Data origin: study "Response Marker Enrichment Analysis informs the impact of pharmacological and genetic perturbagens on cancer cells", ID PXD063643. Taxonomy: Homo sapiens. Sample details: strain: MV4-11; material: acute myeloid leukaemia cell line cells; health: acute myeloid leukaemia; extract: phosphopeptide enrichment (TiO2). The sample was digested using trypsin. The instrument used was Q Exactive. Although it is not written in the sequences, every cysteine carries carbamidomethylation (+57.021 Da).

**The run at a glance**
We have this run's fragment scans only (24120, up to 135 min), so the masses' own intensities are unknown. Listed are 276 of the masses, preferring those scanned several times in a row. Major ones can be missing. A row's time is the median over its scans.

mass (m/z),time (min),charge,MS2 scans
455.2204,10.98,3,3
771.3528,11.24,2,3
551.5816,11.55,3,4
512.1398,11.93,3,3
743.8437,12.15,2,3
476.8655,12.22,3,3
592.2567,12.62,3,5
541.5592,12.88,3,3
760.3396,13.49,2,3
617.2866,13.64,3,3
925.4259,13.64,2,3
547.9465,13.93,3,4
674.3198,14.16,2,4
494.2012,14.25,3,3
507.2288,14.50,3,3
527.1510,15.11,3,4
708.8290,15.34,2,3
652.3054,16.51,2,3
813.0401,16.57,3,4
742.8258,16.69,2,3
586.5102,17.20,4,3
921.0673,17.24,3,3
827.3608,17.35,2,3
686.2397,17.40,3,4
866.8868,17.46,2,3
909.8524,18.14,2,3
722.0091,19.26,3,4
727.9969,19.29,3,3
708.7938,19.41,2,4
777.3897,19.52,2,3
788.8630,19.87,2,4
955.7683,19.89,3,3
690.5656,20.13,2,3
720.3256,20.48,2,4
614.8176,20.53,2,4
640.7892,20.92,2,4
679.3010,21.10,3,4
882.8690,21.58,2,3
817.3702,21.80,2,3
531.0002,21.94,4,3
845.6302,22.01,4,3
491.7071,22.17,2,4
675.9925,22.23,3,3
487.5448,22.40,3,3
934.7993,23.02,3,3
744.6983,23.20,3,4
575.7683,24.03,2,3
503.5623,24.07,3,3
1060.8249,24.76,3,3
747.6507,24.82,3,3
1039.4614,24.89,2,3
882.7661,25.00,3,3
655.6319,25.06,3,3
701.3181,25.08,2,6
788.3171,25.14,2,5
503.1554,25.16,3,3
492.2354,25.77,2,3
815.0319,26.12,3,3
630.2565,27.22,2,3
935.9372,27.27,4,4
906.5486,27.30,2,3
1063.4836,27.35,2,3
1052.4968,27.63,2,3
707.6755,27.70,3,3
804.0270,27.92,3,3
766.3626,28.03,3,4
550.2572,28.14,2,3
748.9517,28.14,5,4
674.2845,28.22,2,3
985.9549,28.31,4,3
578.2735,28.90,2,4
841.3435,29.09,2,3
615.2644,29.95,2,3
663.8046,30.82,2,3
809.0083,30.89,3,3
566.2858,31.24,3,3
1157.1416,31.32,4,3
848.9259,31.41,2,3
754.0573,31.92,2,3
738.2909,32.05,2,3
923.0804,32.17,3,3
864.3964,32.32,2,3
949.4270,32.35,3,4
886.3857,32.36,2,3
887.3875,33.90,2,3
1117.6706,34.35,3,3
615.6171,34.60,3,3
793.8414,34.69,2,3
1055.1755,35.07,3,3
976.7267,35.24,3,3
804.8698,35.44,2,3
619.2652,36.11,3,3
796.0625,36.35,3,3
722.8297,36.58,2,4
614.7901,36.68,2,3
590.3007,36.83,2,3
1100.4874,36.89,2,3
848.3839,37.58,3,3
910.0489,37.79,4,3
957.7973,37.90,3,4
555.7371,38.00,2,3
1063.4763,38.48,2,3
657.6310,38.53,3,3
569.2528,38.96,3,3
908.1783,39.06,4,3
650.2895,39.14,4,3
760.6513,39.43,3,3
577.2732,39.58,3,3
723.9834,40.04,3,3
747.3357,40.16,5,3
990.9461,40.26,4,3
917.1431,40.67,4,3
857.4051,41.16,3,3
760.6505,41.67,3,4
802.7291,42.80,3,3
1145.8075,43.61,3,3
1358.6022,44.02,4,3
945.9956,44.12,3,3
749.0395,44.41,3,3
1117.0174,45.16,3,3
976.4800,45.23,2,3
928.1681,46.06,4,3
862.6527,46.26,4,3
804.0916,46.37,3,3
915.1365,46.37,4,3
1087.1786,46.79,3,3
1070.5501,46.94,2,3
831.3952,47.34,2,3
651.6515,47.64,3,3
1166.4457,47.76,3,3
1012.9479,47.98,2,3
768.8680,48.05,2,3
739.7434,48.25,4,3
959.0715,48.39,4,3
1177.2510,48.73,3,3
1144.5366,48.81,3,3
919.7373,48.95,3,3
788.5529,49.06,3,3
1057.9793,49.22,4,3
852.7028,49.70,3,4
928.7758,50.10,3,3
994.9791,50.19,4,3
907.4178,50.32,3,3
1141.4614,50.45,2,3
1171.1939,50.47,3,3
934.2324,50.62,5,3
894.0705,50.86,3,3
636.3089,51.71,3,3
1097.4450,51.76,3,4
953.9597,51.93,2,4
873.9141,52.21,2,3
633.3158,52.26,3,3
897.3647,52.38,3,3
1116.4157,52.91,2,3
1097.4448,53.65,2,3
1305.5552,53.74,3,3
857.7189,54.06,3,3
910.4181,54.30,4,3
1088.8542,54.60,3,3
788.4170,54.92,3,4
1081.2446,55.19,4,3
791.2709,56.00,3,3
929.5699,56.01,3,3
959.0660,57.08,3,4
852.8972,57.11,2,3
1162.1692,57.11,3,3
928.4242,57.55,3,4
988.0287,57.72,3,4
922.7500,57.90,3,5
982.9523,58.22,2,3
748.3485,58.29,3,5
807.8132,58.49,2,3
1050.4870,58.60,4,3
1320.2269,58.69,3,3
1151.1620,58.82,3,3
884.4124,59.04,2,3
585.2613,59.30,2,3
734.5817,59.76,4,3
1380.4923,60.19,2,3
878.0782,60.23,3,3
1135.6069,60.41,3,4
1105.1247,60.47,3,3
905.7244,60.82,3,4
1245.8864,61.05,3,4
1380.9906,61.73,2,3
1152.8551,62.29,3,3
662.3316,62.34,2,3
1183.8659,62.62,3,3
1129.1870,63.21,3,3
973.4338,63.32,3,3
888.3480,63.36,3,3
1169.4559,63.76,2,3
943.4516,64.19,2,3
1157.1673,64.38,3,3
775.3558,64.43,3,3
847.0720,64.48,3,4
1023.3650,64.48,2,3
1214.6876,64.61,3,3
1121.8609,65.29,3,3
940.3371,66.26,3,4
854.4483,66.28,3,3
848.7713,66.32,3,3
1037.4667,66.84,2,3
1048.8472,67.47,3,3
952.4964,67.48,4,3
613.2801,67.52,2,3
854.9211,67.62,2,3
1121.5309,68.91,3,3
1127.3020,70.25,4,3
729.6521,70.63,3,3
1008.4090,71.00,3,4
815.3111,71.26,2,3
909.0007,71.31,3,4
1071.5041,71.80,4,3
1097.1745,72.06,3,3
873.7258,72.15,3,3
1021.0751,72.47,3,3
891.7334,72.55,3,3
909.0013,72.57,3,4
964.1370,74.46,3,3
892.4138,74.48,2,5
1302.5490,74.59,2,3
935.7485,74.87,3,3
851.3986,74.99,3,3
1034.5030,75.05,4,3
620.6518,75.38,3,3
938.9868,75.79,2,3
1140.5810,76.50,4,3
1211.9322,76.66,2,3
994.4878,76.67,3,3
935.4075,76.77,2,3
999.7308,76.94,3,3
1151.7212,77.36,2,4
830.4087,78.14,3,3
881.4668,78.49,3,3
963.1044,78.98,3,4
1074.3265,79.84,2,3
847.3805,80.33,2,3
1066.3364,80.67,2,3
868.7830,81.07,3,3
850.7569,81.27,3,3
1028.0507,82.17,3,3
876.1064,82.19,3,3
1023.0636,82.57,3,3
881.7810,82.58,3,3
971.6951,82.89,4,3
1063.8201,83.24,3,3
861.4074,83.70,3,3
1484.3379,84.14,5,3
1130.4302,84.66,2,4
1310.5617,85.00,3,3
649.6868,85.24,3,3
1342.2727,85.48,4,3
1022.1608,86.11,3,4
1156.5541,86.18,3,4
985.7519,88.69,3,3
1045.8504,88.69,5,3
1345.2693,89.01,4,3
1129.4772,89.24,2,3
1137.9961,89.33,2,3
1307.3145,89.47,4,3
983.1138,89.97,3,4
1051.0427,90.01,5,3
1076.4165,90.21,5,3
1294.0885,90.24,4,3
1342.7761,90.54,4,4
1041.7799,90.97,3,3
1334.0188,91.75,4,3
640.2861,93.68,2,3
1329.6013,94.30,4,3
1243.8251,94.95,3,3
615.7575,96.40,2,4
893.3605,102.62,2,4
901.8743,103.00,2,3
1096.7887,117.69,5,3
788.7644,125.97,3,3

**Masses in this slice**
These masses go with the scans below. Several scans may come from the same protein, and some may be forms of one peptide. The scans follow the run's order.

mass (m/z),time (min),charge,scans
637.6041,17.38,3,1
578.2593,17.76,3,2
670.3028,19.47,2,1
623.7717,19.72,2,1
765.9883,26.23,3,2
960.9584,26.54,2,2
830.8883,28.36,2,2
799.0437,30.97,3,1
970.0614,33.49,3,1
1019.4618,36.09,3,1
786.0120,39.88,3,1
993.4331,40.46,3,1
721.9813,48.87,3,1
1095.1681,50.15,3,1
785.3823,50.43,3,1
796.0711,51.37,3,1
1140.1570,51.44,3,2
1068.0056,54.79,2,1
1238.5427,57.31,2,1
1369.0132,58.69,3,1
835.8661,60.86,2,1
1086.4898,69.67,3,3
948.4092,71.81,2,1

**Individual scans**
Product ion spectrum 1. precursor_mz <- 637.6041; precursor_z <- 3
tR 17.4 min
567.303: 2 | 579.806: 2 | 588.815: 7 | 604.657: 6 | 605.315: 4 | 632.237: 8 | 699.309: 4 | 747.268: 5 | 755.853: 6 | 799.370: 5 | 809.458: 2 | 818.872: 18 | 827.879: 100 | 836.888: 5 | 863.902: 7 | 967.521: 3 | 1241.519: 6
Matched peaks: 632.237 = y4+, 747.268 = y5+ +D, 1241.519 = y10-H3PO4+, 699.309 = y11-H3PO4++, 755.853 = y12-H3PO4++, 799.370 = y13-H3PO4++, 827.879 = y14-H3PO4++
Best match: SAGSLRPS[Phospho]QSLDCCHR [50%] / SAGSLRPSQS[Phospho]LDCCHR [40%]
These differ only in where the modification sits.
From: DENN domain-containing protein 1C (DENND1C, Q8IV53)

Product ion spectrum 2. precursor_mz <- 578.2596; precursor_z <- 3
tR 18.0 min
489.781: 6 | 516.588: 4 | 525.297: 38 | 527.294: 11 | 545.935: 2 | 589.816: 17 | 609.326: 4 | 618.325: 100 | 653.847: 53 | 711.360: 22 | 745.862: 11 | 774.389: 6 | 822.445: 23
Matched peaks: 527.294 = y5+, 822.445 = y8+ +PPT, 489.781 = y9++ +R, 525.297 = y10++ +A, 589.816 = y11++ +E, 618.325 = y12++ +G, 653.847 = y13++ +A, 711.360 = y14++ +D, 609.326 = y12-H2O++, 774.389 = y16-H3PO4++
Best match: SGS[Phospho]DAGEARPPTPASPR [65%] / S[Phospho]GSDAGEARPPTPASPR [30%]
These differ only in where the modification sits.
From: Signal-induced proliferation-associated protein 1 (SIPA1, Q96FS4)

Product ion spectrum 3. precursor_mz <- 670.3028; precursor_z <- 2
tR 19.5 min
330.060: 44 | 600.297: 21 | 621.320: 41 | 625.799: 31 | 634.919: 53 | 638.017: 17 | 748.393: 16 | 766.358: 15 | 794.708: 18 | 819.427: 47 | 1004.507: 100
Matched peaks: 748.393 = y7+, 819.427 = y8+ +A, 1004.507 = y10+ +GQ, 621.320 = precursor-H3PO4++
Best match: S[Phospho]PAGQASSSLAQR [90%]
From: Isoform 2 of Diacylglycerol kinase zeta (DGKZ, Q13574-1)

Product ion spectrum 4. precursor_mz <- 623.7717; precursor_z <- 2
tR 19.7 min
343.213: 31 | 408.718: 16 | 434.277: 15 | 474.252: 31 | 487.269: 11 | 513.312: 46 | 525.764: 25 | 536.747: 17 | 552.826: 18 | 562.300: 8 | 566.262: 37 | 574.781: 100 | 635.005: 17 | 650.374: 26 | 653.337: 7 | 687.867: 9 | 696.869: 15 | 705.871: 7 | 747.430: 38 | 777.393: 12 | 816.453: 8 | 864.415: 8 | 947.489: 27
Matched peaks: 343.213 = y3+ +PAR, 513.312 = y5+ +GL, 650.374 = y6+ +H, 747.430 = y7+ +P, 816.453 = y8-H3PO4+, 947.489 = y9-H3PO4+, 474.252 = y9-H3PO4++, 574.781 = precursor-H3PO4++
Best match: SNMS[Phospho]PHGLPAR [99%]
From: Metastasis-associated protein MTA1 (MTA1, Q13330)

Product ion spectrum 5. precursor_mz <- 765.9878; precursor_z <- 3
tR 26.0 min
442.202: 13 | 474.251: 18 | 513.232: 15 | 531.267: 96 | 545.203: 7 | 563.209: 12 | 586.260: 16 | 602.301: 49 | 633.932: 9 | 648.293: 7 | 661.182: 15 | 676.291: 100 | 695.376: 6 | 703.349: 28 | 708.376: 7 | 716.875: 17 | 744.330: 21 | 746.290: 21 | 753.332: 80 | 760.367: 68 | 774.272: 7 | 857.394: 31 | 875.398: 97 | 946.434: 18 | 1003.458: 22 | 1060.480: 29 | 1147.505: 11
Matched peaks: no assignments
Best match: no confident match

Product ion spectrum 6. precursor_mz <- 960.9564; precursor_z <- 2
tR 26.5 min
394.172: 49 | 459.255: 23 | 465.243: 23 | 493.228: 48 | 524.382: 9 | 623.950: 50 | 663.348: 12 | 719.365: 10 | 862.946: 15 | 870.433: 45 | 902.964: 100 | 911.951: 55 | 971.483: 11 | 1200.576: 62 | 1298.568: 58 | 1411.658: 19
Matched peaks: 459.255 = y4+, 1298.568 = y13+, 1411.658 = y14+ +I, 870.433 = y9-H3PO4+, 971.483 = y10-H3PO4+, 1200.576 = y13-H3PO4+, 394.172 = b4-NH3+, 663.348 = b7-NH3+, 911.951 = precursor-H3PO4++
Best match: QPGQVIGATTPSTGS[Phospho]PTNK [55%] / QPGQVIGATTPS[Phospho]TGSPTNK [20%] / QPGQVIGATTPST[Phospho]GSPTNK [5%]
These differ only in where the modification sits.
From: YEATS domain-containing protein 2 (YEATS2, Q9ULM3)

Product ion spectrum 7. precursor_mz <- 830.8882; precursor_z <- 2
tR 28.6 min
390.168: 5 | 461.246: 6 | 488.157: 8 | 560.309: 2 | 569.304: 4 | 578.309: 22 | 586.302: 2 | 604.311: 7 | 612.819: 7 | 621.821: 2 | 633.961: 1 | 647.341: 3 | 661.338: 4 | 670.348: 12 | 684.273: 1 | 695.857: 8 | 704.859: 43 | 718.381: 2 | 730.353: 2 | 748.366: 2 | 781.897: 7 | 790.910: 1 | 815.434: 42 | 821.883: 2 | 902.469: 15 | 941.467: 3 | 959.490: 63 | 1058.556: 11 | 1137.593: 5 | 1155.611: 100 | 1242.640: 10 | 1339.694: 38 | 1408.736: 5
Matched peaks: 461.246 = y4+, 560.309 = y5+ +V, 647.341 = y6+ +S, 718.381 = y7+ +A, 815.434 = y8+ +P, 902.469 = y9+ +S, 959.490 = y10+ +G, 1058.556 = y11+ +V, 1155.611 = y12+ +P, 578.309 = y12++, 1242.640 = y13+ +S, 621.821 = y13++, 1339.694 = y14+ +P, 670.348 = y14++, 941.467 = y10-H2O+, 1137.593 = y12-H2O+, 569.304 = y12-H2O++, 612.819 = y13-H2O++, 704.859 = y15-H3PO4++, 488.157 = b5-H2O+, 604.311 = b7-H3PO4+, 684.273 = b7-H2O+, 748.366 = b9-H3PO4+, 781.897 = precursor-H3PO4++, 821.883 = precursor-H2O++
Best match: GPS[Phospho]PSPVGSPASVAQSR [99%]
From: AT-rich interactive domain-containing protein 1A (ARID1A, O14497)

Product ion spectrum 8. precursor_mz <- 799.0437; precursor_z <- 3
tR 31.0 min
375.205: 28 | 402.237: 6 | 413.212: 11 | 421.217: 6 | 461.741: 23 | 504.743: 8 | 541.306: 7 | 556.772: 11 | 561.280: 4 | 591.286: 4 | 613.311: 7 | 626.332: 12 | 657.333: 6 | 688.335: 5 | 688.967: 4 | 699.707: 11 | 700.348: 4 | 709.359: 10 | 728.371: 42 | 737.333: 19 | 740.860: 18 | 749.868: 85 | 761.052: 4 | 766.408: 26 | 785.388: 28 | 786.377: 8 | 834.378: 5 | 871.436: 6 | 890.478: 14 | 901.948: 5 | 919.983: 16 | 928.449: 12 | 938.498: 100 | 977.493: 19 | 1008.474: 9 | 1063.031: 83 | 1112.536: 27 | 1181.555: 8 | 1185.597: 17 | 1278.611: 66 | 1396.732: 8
Matched peaks: 375.205 = y3+ +PMK, 613.311 = y5+ +TH, 421.217 = y7++ +DL, 928.449 = y8+ +S, 1112.536 = y10+ +PS, 556.772 = y10++, 737.333 = y13++ +PPS[Phospho], 834.378 = y15++ +PP, 728.371 = b7+, 413.212 = b8++ +P, 461.741 = b9++ +P, 709.359 = y6-NH3+, 1181.555 = y11-H3PO4+, 591.286 = y11-H3PO4++, 1278.611 = y12-H3PO4+, 688.335 = y13-H3PO4++, 785.388 = y15-H3PO4++, 919.983 = y17-H3PO4++, 977.493 = y18-H3PO4++, 1063.031 = y20-H3PO4++, 1185.597 = b12-H3PO4+, 786.377 = b16-H3PO4++
Best match: ATGNDLRPPPPS[Phospho]PSSDLTHPMK [99%]
From: Ubiquitin carboxyl-terminal hydrolase 36 (USP36, Q9P275)

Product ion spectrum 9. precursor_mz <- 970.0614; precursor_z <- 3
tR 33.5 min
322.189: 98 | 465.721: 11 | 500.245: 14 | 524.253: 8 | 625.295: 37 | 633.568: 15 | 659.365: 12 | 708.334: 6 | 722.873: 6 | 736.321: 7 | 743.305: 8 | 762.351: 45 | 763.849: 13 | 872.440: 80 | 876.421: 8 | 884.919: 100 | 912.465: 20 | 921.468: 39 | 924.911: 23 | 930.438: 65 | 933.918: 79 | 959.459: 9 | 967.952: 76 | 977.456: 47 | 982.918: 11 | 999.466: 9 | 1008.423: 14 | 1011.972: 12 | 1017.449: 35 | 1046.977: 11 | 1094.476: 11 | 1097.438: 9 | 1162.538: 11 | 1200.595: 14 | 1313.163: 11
Matched peaks: 322.189 = y2+ +FR, 524.253 = y4+ +SD, 625.295 = y5+ +T, 762.351 = y6+ +H, 930.438 = y8+ +PA, 465.721 = y8++, 1097.438 = y9+ +S[Phospho], 933.918 = y16++, 999.466 = y9-H3PO4+, 500.245 = y9-H3PO4++, 708.334 = y13-H3PO4++, 884.919 = y16-H3PO4++, 924.911 = y16-H2O++, 1017.449 = y18-NH3++
Best match: VDSSTNSS[Phospho]PSPQQSESLS[Phospho]PAHTSDFR [30%] / VDSSTNSSPS[Phospho]PQQSESLS[Phospho]PAHTSDFR [20%] / VDSSTNS[Phospho]SPSPQQSESLS[Phospho]PAHTSDFR [10%] / VDSS[Phospho]TNSSPSPQQSESLS[Phospho]PAHTSDFR [10%]
These differ only in where the modification sits.
From: B-cell CLL/lymphoma 7 protein family member B (BCL7B, Q9BQE9), if the peptide is right

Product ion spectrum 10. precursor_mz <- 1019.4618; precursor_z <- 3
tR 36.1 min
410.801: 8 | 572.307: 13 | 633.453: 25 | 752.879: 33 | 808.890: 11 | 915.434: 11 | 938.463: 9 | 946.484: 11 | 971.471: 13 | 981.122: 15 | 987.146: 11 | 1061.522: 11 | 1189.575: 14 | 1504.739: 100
Matched peaks: 572.307 = y5+, 946.484 = y9+, 1061.522 = y10+ +D, 1189.575 = y11+ +Q, 1504.739 = y14+ +PFA, 752.879 = y14++
Best match: S[Phospho]EPVKEESSELEQPFAQDTSSVGPDRK [20%] / SEPVKEESS[Phospho]ELEQPFAQDTSSVGPDRK [20%] / SEPVKEES[Phospho]SELEQPFAQDTSSVGPDRK [20%]
These differ only in where the modification sits.
From: Scaffold attachment factor B1 (SAFB, Q15424) (or a close relative), if the peptide is right

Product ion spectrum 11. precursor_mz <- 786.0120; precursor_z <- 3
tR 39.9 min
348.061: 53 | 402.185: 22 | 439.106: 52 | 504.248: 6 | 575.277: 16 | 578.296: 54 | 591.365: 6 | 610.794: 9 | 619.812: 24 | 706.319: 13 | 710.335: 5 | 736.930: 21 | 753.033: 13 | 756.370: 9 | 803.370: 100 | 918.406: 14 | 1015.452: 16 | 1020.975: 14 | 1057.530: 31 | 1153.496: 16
Matched peaks: 504.248 = y4+, 575.277 = y5+ +A, 706.319 = y6+ +M, 803.370 = y7+ +P, 402.185 = y7++, 918.406 = y8+ +D, 1015.452 = y9+ +P, 756.370 = b7-NH3+
Best match: QAPPHIELSNSS[Phospho]PDPMAEAER [60%] / QAPPHIELSNS[Phospho]SPDPMAEAER [15%] / QAPPHIELS[Phospho]NSSPDPMAEAER [10%]
These differ only in where the modification sits.
From: PALM2-AKAP2 fusion protein (PALM2AKAP2, Q9Y2D5)

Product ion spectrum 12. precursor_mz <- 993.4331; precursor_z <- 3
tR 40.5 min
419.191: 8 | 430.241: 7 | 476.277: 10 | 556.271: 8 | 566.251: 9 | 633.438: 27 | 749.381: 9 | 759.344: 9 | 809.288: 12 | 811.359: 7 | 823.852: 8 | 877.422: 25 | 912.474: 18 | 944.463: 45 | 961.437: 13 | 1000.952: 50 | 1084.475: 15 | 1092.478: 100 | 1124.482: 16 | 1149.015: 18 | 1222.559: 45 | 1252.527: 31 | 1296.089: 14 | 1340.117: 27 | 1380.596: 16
Matched peaks: 476.277 = y4+, 877.422 = y8+, 1252.527 = y11+ +EMD, 1380.596 = y12+ +Q, 759.344 = y13++ +H, 823.852 = y14++ +E, 1000.952 = y17++ +PEK, 1092.478 = y19-H3PO4++, 1149.015 = y20-H3PO4++, 1222.559 = y21-H3PO4++, 1296.089 = y22-H3PO4++, 419.191 = b4-H2O+, 566.251 = b5-H2O+
Best match: TTSFFLNS[Phospho]PEKEHQEMDEGSQSLEK [90%]
From: Protein ELYS (AHCTF1, Q8WYP5)

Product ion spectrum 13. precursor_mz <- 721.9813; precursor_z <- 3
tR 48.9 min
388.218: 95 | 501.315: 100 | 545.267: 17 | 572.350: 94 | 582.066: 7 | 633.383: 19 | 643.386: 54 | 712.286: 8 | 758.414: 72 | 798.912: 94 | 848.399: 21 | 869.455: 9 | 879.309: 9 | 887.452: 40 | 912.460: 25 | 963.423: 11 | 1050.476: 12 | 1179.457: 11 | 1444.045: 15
Matched peaks: 501.315 = y5+, 572.350 = y6+ +A, 643.386 = y7+ +A, 758.414 = y8+ +D, 887.452 = y9+ +E, 545.267 = b5+, 869.455 = y9-H2O+, 963.423 = b9-H3PO4+
Best match: TMALQYGS[Phospho]ESEEDAALAAAR [50%] / TMALQYGSES[Phospho]EEDAALAAAR [30%] / TMALQY[Phospho]GSESEEDAALAAAR [5%]
These differ only in where the modification sits.
From: Protein polybromo-1 (PBRM1, Q86U86)

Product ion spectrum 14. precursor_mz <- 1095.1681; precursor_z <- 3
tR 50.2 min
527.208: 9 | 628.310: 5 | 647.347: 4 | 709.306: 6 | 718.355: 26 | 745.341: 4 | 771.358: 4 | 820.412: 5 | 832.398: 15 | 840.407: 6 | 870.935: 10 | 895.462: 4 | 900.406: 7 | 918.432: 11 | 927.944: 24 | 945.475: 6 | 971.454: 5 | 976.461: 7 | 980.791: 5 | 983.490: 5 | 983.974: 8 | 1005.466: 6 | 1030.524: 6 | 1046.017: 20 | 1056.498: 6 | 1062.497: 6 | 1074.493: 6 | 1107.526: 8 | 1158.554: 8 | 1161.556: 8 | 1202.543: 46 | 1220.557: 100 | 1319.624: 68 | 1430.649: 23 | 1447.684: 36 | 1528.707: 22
Matched peaks: 718.355 = y6+, 832.398 = y7+ +N, 945.475 = y8+ +L, 1161.556 = y10+ +SE, 1319.624 = y12+ +GT, 1447.684 = y13+ +Q, 771.358 = b8+, 918.432 = b9+ +F, 1005.466 = b10+ +S, 1220.557 = b12+ +SQ, 1430.649 = y13-NH3+, 820.412 = y15-H2O++, 870.935 = y16-H3PO4++, 983.490 = y18-H3PO4++, 1074.493 = b11-H2O+, 1202.543 = b12-H2O+, 1528.707 = b15-H3PO4+
Best match: GSLSTTSHFSSQPQT[Phospho]PIQGTSELNPFSDPR [90%]
From: Runt-related transcription factor 3 (RUNX3, Q13761)

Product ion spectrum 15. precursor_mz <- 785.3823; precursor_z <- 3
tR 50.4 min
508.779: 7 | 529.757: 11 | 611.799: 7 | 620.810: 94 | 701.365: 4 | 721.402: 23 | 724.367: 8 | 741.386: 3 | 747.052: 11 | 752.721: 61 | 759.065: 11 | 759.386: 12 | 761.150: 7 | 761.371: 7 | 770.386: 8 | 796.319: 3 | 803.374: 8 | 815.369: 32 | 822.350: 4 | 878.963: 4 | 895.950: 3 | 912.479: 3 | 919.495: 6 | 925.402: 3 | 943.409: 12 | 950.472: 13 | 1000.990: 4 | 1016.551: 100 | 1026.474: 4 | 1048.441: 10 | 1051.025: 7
Matched peaks: 919.495 = y9+, 1016.551 = y10+ +P, 508.779 = y10++, 770.386 = y14++, 815.369 = b7+, 529.757 = b9++ +SR, 721.402 = y14-H3PO4++, 878.963 = y17-H3PO4++, 620.810 = b11-H3PO4++, 752.721 = precursor-H3PO4+++
Best match: RPMDSLDSRLS[Phospho]PPAGLFTSAR [85%]
From: Signal transducer and activator of transcription 5A (STAT5A, P42229)

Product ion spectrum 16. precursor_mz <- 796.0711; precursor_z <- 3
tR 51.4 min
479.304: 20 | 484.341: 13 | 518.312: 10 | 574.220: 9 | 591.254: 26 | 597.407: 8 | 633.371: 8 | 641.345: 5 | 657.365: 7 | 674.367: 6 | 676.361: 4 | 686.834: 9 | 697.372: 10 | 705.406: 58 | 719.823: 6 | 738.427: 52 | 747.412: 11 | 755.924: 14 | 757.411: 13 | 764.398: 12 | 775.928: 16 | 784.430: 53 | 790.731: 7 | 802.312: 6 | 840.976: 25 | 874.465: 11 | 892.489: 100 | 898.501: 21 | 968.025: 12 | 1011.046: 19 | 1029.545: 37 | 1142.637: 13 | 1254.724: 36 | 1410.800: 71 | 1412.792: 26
Matched peaks: no assignments
Best match: unknown

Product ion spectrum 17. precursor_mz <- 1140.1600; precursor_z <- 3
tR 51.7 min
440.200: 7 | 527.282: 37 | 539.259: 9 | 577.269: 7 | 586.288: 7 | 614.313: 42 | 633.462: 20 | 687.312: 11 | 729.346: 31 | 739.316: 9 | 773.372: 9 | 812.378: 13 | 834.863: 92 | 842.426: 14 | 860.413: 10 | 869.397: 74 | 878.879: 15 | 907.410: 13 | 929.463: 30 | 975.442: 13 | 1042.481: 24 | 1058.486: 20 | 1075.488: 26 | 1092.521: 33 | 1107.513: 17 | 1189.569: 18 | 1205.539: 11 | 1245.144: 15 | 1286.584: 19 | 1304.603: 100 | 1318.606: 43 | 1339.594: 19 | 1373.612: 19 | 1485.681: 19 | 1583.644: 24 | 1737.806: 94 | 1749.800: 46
Matched peaks: 527.282 = y5+, 614.313 = y6+ +S, 729.346 = y7+ +D, 842.426 = y8+ +L, 929.463 = y9+ +S, 1092.521 = y10+ +Y, 1304.603 = y12+ +PD, 878.879 = y16++, 860.413 = b8+, 975.442 = b9+ +D, 1189.569 = b11+ +TL, 1318.606 = b12+ +E, 1749.800 = b17+, 1075.488 = y10-NH3+, 1286.584 = y12-H2O+, 1373.612 = y13-H3PO4+, 687.312 = y13-H3PO4++, 1058.486 = b10-H2O+, 586.288 = b11-H2O++, 1107.513 = precursor-H3PO4+++
Best match: KALSEEMADTLEEGSASPTS[Phospho]PDYSLDSPGPEK [85%]
From: SAM and SH3 domain-containing protein 3 (SASH3, O75995)

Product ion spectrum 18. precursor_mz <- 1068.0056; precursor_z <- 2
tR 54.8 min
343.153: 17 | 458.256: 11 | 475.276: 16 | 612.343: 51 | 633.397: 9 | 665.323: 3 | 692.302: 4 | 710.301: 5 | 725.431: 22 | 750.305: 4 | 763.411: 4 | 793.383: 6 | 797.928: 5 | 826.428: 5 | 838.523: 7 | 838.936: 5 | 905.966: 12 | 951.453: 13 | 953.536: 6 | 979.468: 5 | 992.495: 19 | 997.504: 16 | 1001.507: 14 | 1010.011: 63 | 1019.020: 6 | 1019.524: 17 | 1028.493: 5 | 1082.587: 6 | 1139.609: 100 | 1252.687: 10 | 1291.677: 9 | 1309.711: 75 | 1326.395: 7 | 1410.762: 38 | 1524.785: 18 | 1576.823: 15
Matched peaks: 612.343 = y5+, 725.431 = y6+ +I, 838.523 = y7+ +I, 953.536 = y8+ +D, 1082.587 = y9+ +E, 1139.609 = y10+ +G, 1252.687 = y11+ +L, 1309.711 = y12+ +G, 1410.762 = y13+ +T, 1524.785 = y14+ +N, 951.453 = b17++, 458.256 = y4-NH3+, 1019.020 = precursor-H3PO4++
Best match: VQDTS[Phospho]NTGLGEDIIHQLSK [55%] / VQDT[Phospho]SNTGLGEDIIHQLSK [45%]
These differ only in where the modification sits.
From: WD repeat-containing protein 75 (WDR75, Q8IWA0)

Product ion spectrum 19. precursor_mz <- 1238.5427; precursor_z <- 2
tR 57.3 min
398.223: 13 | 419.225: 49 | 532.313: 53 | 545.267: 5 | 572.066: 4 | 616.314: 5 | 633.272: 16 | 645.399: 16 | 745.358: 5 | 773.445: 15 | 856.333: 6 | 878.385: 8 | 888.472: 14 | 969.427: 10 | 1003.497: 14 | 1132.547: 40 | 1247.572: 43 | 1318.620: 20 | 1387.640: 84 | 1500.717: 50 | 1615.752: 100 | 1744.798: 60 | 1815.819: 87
Matched peaks: 419.225 = y4+, 532.313 = y5+ +L, 645.399 = y6+ +I, 773.445 = y7+ +Q, 888.472 = y8+ +D, 1003.497 = y9+ +D, 1132.547 = y10+ +E, 1247.572 = y11+ +D, 1318.620 = y12+ +A, 878.385 = b8+, 1387.640 = y13-H3PO4+, 1500.717 = y14-H3PO4+, 1615.752 = y15-H3PO4+, 1744.798 = y16-H3PO4+, 1815.819 = y17-H3PO4+, 545.267 = b5-H2O+, 616.314 = b6-H2O+, 745.358 = b7-H2O+
Best match: SQLSFAEDIS[Phospho]ADEDDQILSQGK [99%]
From: Ribosomal RNA processing protein 1 homolog B (RRP1B, Q14684)

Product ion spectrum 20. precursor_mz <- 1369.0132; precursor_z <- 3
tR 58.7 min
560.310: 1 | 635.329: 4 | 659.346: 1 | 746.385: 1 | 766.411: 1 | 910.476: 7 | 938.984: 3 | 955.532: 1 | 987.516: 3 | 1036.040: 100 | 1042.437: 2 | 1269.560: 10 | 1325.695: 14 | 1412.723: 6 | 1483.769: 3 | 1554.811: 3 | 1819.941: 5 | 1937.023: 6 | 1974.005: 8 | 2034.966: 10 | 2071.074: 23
Matched peaks: no assignments
Best match: unidentified

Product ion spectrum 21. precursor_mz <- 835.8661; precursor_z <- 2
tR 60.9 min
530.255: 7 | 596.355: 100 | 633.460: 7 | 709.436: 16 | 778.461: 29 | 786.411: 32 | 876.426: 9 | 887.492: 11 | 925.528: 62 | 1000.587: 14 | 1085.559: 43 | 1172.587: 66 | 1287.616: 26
Matched peaks: 596.355 = y5+, 709.436 = y6+ +L, 876.426 = y7+ +S[Phospho], 778.461 = y7-H3PO4+, 925.528 = y8-H3PO4+, 1085.559 = y9-H3PO4+, 1172.587 = y10-H3PO4+, 1287.616 = y11-H3PO4+
Best match: GDLDSCFS[Phospho]LPNIPR [99%]
From: DENN domain-containing protein 1C (DENND1C, Q8IV53)

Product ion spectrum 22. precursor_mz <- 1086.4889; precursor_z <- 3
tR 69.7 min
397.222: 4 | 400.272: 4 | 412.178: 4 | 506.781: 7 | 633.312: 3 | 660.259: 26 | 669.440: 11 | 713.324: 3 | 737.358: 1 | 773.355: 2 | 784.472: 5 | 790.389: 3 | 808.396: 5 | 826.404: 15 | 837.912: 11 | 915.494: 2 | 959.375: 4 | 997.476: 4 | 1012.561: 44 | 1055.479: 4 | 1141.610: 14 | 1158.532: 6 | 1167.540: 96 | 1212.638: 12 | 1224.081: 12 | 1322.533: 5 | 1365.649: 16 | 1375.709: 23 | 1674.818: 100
Matched peaks: 400.272 = y3+ +KPR, 669.440 = y6+ +AVV, 784.472 = y7+ +D, 915.494 = y8+ +M, 1012.561 = y9+ +P, 506.781 = y9++, 1141.610 = y10+ +E, 1212.638 = y11+ +A, 1375.709 = y12+ +Y, 1674.818 = y15+ +PSD, 837.912 = y15++, 997.476 = y18++ +GFD, 1167.540 = y21++ +PQD, 1224.081 = y22++ +L, 1365.649 = y24++ +PW, 737.358 = y13-NH3++, 1158.532 = y21-H2O++, 713.324 = b7-H3PO4+, 826.404 = b8-H3PO4+, 397.222 = internal PWL, 660.259 = internal PQDGFD
Best match: SVSSS[Phospho]PWLPQDGFDPSDYAEPMDAVVKPR [50%] / SVS[Phospho]SSPWLPQDGFDPSDYAEPMDAVVKPR [15%] / S[Phospho]VSSSPWLPQDGFDPSDYAEPMDAVVKPR [10%] / SVSS[Phospho]SPWLPQDGFDPSDYAEPMDAVVKPR [10%]
These differ only in where the modification sits.
From: Rho GTPase-activating protein 35 (ARHGAP35, Q9NRY4)

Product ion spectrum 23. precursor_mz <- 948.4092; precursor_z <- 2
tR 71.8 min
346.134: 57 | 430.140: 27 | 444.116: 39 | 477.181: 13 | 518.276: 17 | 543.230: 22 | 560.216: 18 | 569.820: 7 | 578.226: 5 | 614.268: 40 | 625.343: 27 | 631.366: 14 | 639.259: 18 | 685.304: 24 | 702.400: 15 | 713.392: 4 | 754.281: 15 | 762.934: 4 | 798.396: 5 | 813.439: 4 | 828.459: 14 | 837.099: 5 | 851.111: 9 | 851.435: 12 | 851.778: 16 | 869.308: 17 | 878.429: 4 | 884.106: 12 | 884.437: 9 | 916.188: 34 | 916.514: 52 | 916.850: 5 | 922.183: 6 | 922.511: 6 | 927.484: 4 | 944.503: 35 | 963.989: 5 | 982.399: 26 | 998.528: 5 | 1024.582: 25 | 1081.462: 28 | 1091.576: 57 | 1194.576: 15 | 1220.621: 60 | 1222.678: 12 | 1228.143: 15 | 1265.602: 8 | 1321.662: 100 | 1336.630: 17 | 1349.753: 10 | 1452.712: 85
Matched peaks: 518.276 = y4+, 631.366 = y5+ +L, 702.400 = y6+ +A, 944.503 = y8+ +NQ, 1091.576 = y9+ +F, 1220.621 = y10+ +E, 1321.662 = y11+ +T, 1452.712 = y12+ +M, 444.116 = b3+ +S[Phospho]FE, 813.439 = y7-NH3+, 927.484 = y8-NH3+, 346.134 = b3-H3PO4+, 477.181 = b4-H3PO4+, 578.226 = b5-H3PO4+
Best match: S[Phospho]FEMTEFNQALEEIK [99%]
From: Serine/threonine-protein kinase RIO2 (RIOK2, Q9BVS4)

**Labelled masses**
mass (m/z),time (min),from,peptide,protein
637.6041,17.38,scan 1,SAGSLRPS[Phospho]QSLDCCHR (site uncertain),DENND1C
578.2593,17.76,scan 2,SGS[Phospho]DAGEARPPTPASPR (site uncertain),SIPA1
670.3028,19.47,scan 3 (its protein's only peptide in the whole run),S[Phospho]PAGQASSSLAQR,DGKZ (rests on one peptide)
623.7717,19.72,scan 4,SNMS[Phospho]PHGLPAR,MTA1
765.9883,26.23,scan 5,not assigned,-
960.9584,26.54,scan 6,QPGQVIGATTPSTGS[Phospho]PTNK (site uncertain),YEATS2
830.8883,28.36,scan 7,GPS[Phospho]PSPVGSPASVAQSR,ARID1A
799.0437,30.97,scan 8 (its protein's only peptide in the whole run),ATGNDLRPPPPS[Phospho]PSSDLTHPMK,USP36 (rests on one peptide)
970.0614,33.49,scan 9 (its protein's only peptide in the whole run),VDSSTNSS[Phospho]PSPQQSESLS[Phospho]PAHTSDFR (only a guess),"BCL7B, if the peptide is right (rests on one peptide)"
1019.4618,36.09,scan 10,S[Phospho]EPVKEESSELEQPFAQDTSSVGPDRK (only a guess),"SAFB (or a close relative), if the peptide is right"
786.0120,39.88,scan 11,QAPPHIELSNSS[Phospho]PDPMAEAER (site uncertain),PALM2AKAP2
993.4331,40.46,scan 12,TTSFFLNS[Phospho]PEKEHQEMDEGSQSLEK,AHCTF1
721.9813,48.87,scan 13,TMALQYGS[Phospho]ESEEDAALAAAR (site uncertain),PBRM1
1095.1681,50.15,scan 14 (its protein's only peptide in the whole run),GSLSTTSHFSSQPQT[Phospho]PIQGTSELNPFSDPR,RUNX3 (rests on one peptide)
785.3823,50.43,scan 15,RPMDSLDSRLS[Phospho]PPAGLFTSAR,STAT5A
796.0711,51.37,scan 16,not assigned,-
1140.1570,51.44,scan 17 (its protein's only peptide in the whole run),KALSEEMADTLEEGSASPTS[Phospho]PDYSLDSPGPEK,SASH3 (rests on one peptide)
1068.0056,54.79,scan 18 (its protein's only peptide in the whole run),VQDTS[Phospho]NTGLGEDIIHQLSK (site uncertain),WDR75 (rests on one peptide)
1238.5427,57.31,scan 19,SQLSFAEDIS[Phospho]ADEDDQILSQGK,RRP1B
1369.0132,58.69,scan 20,not assigned,-
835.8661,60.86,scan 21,GDLDSCFS[Phospho]LPNIPR,DENND1C
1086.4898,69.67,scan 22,SVSSS[Phospho]PWLPQDGFDPSDYAEPMDAVVKPR (site uncertain),ARHGAP35
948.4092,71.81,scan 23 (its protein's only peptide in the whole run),S[Phospho]FEMTEFNQALEEIK,RIOK2 (rests on one peptide)

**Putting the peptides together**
- Scans 1 and 21: 2 peptides of DENN domain-containing protein 1C (DENND1C, Q8IV53). These scans cover residues 573-602 of its 801 residues.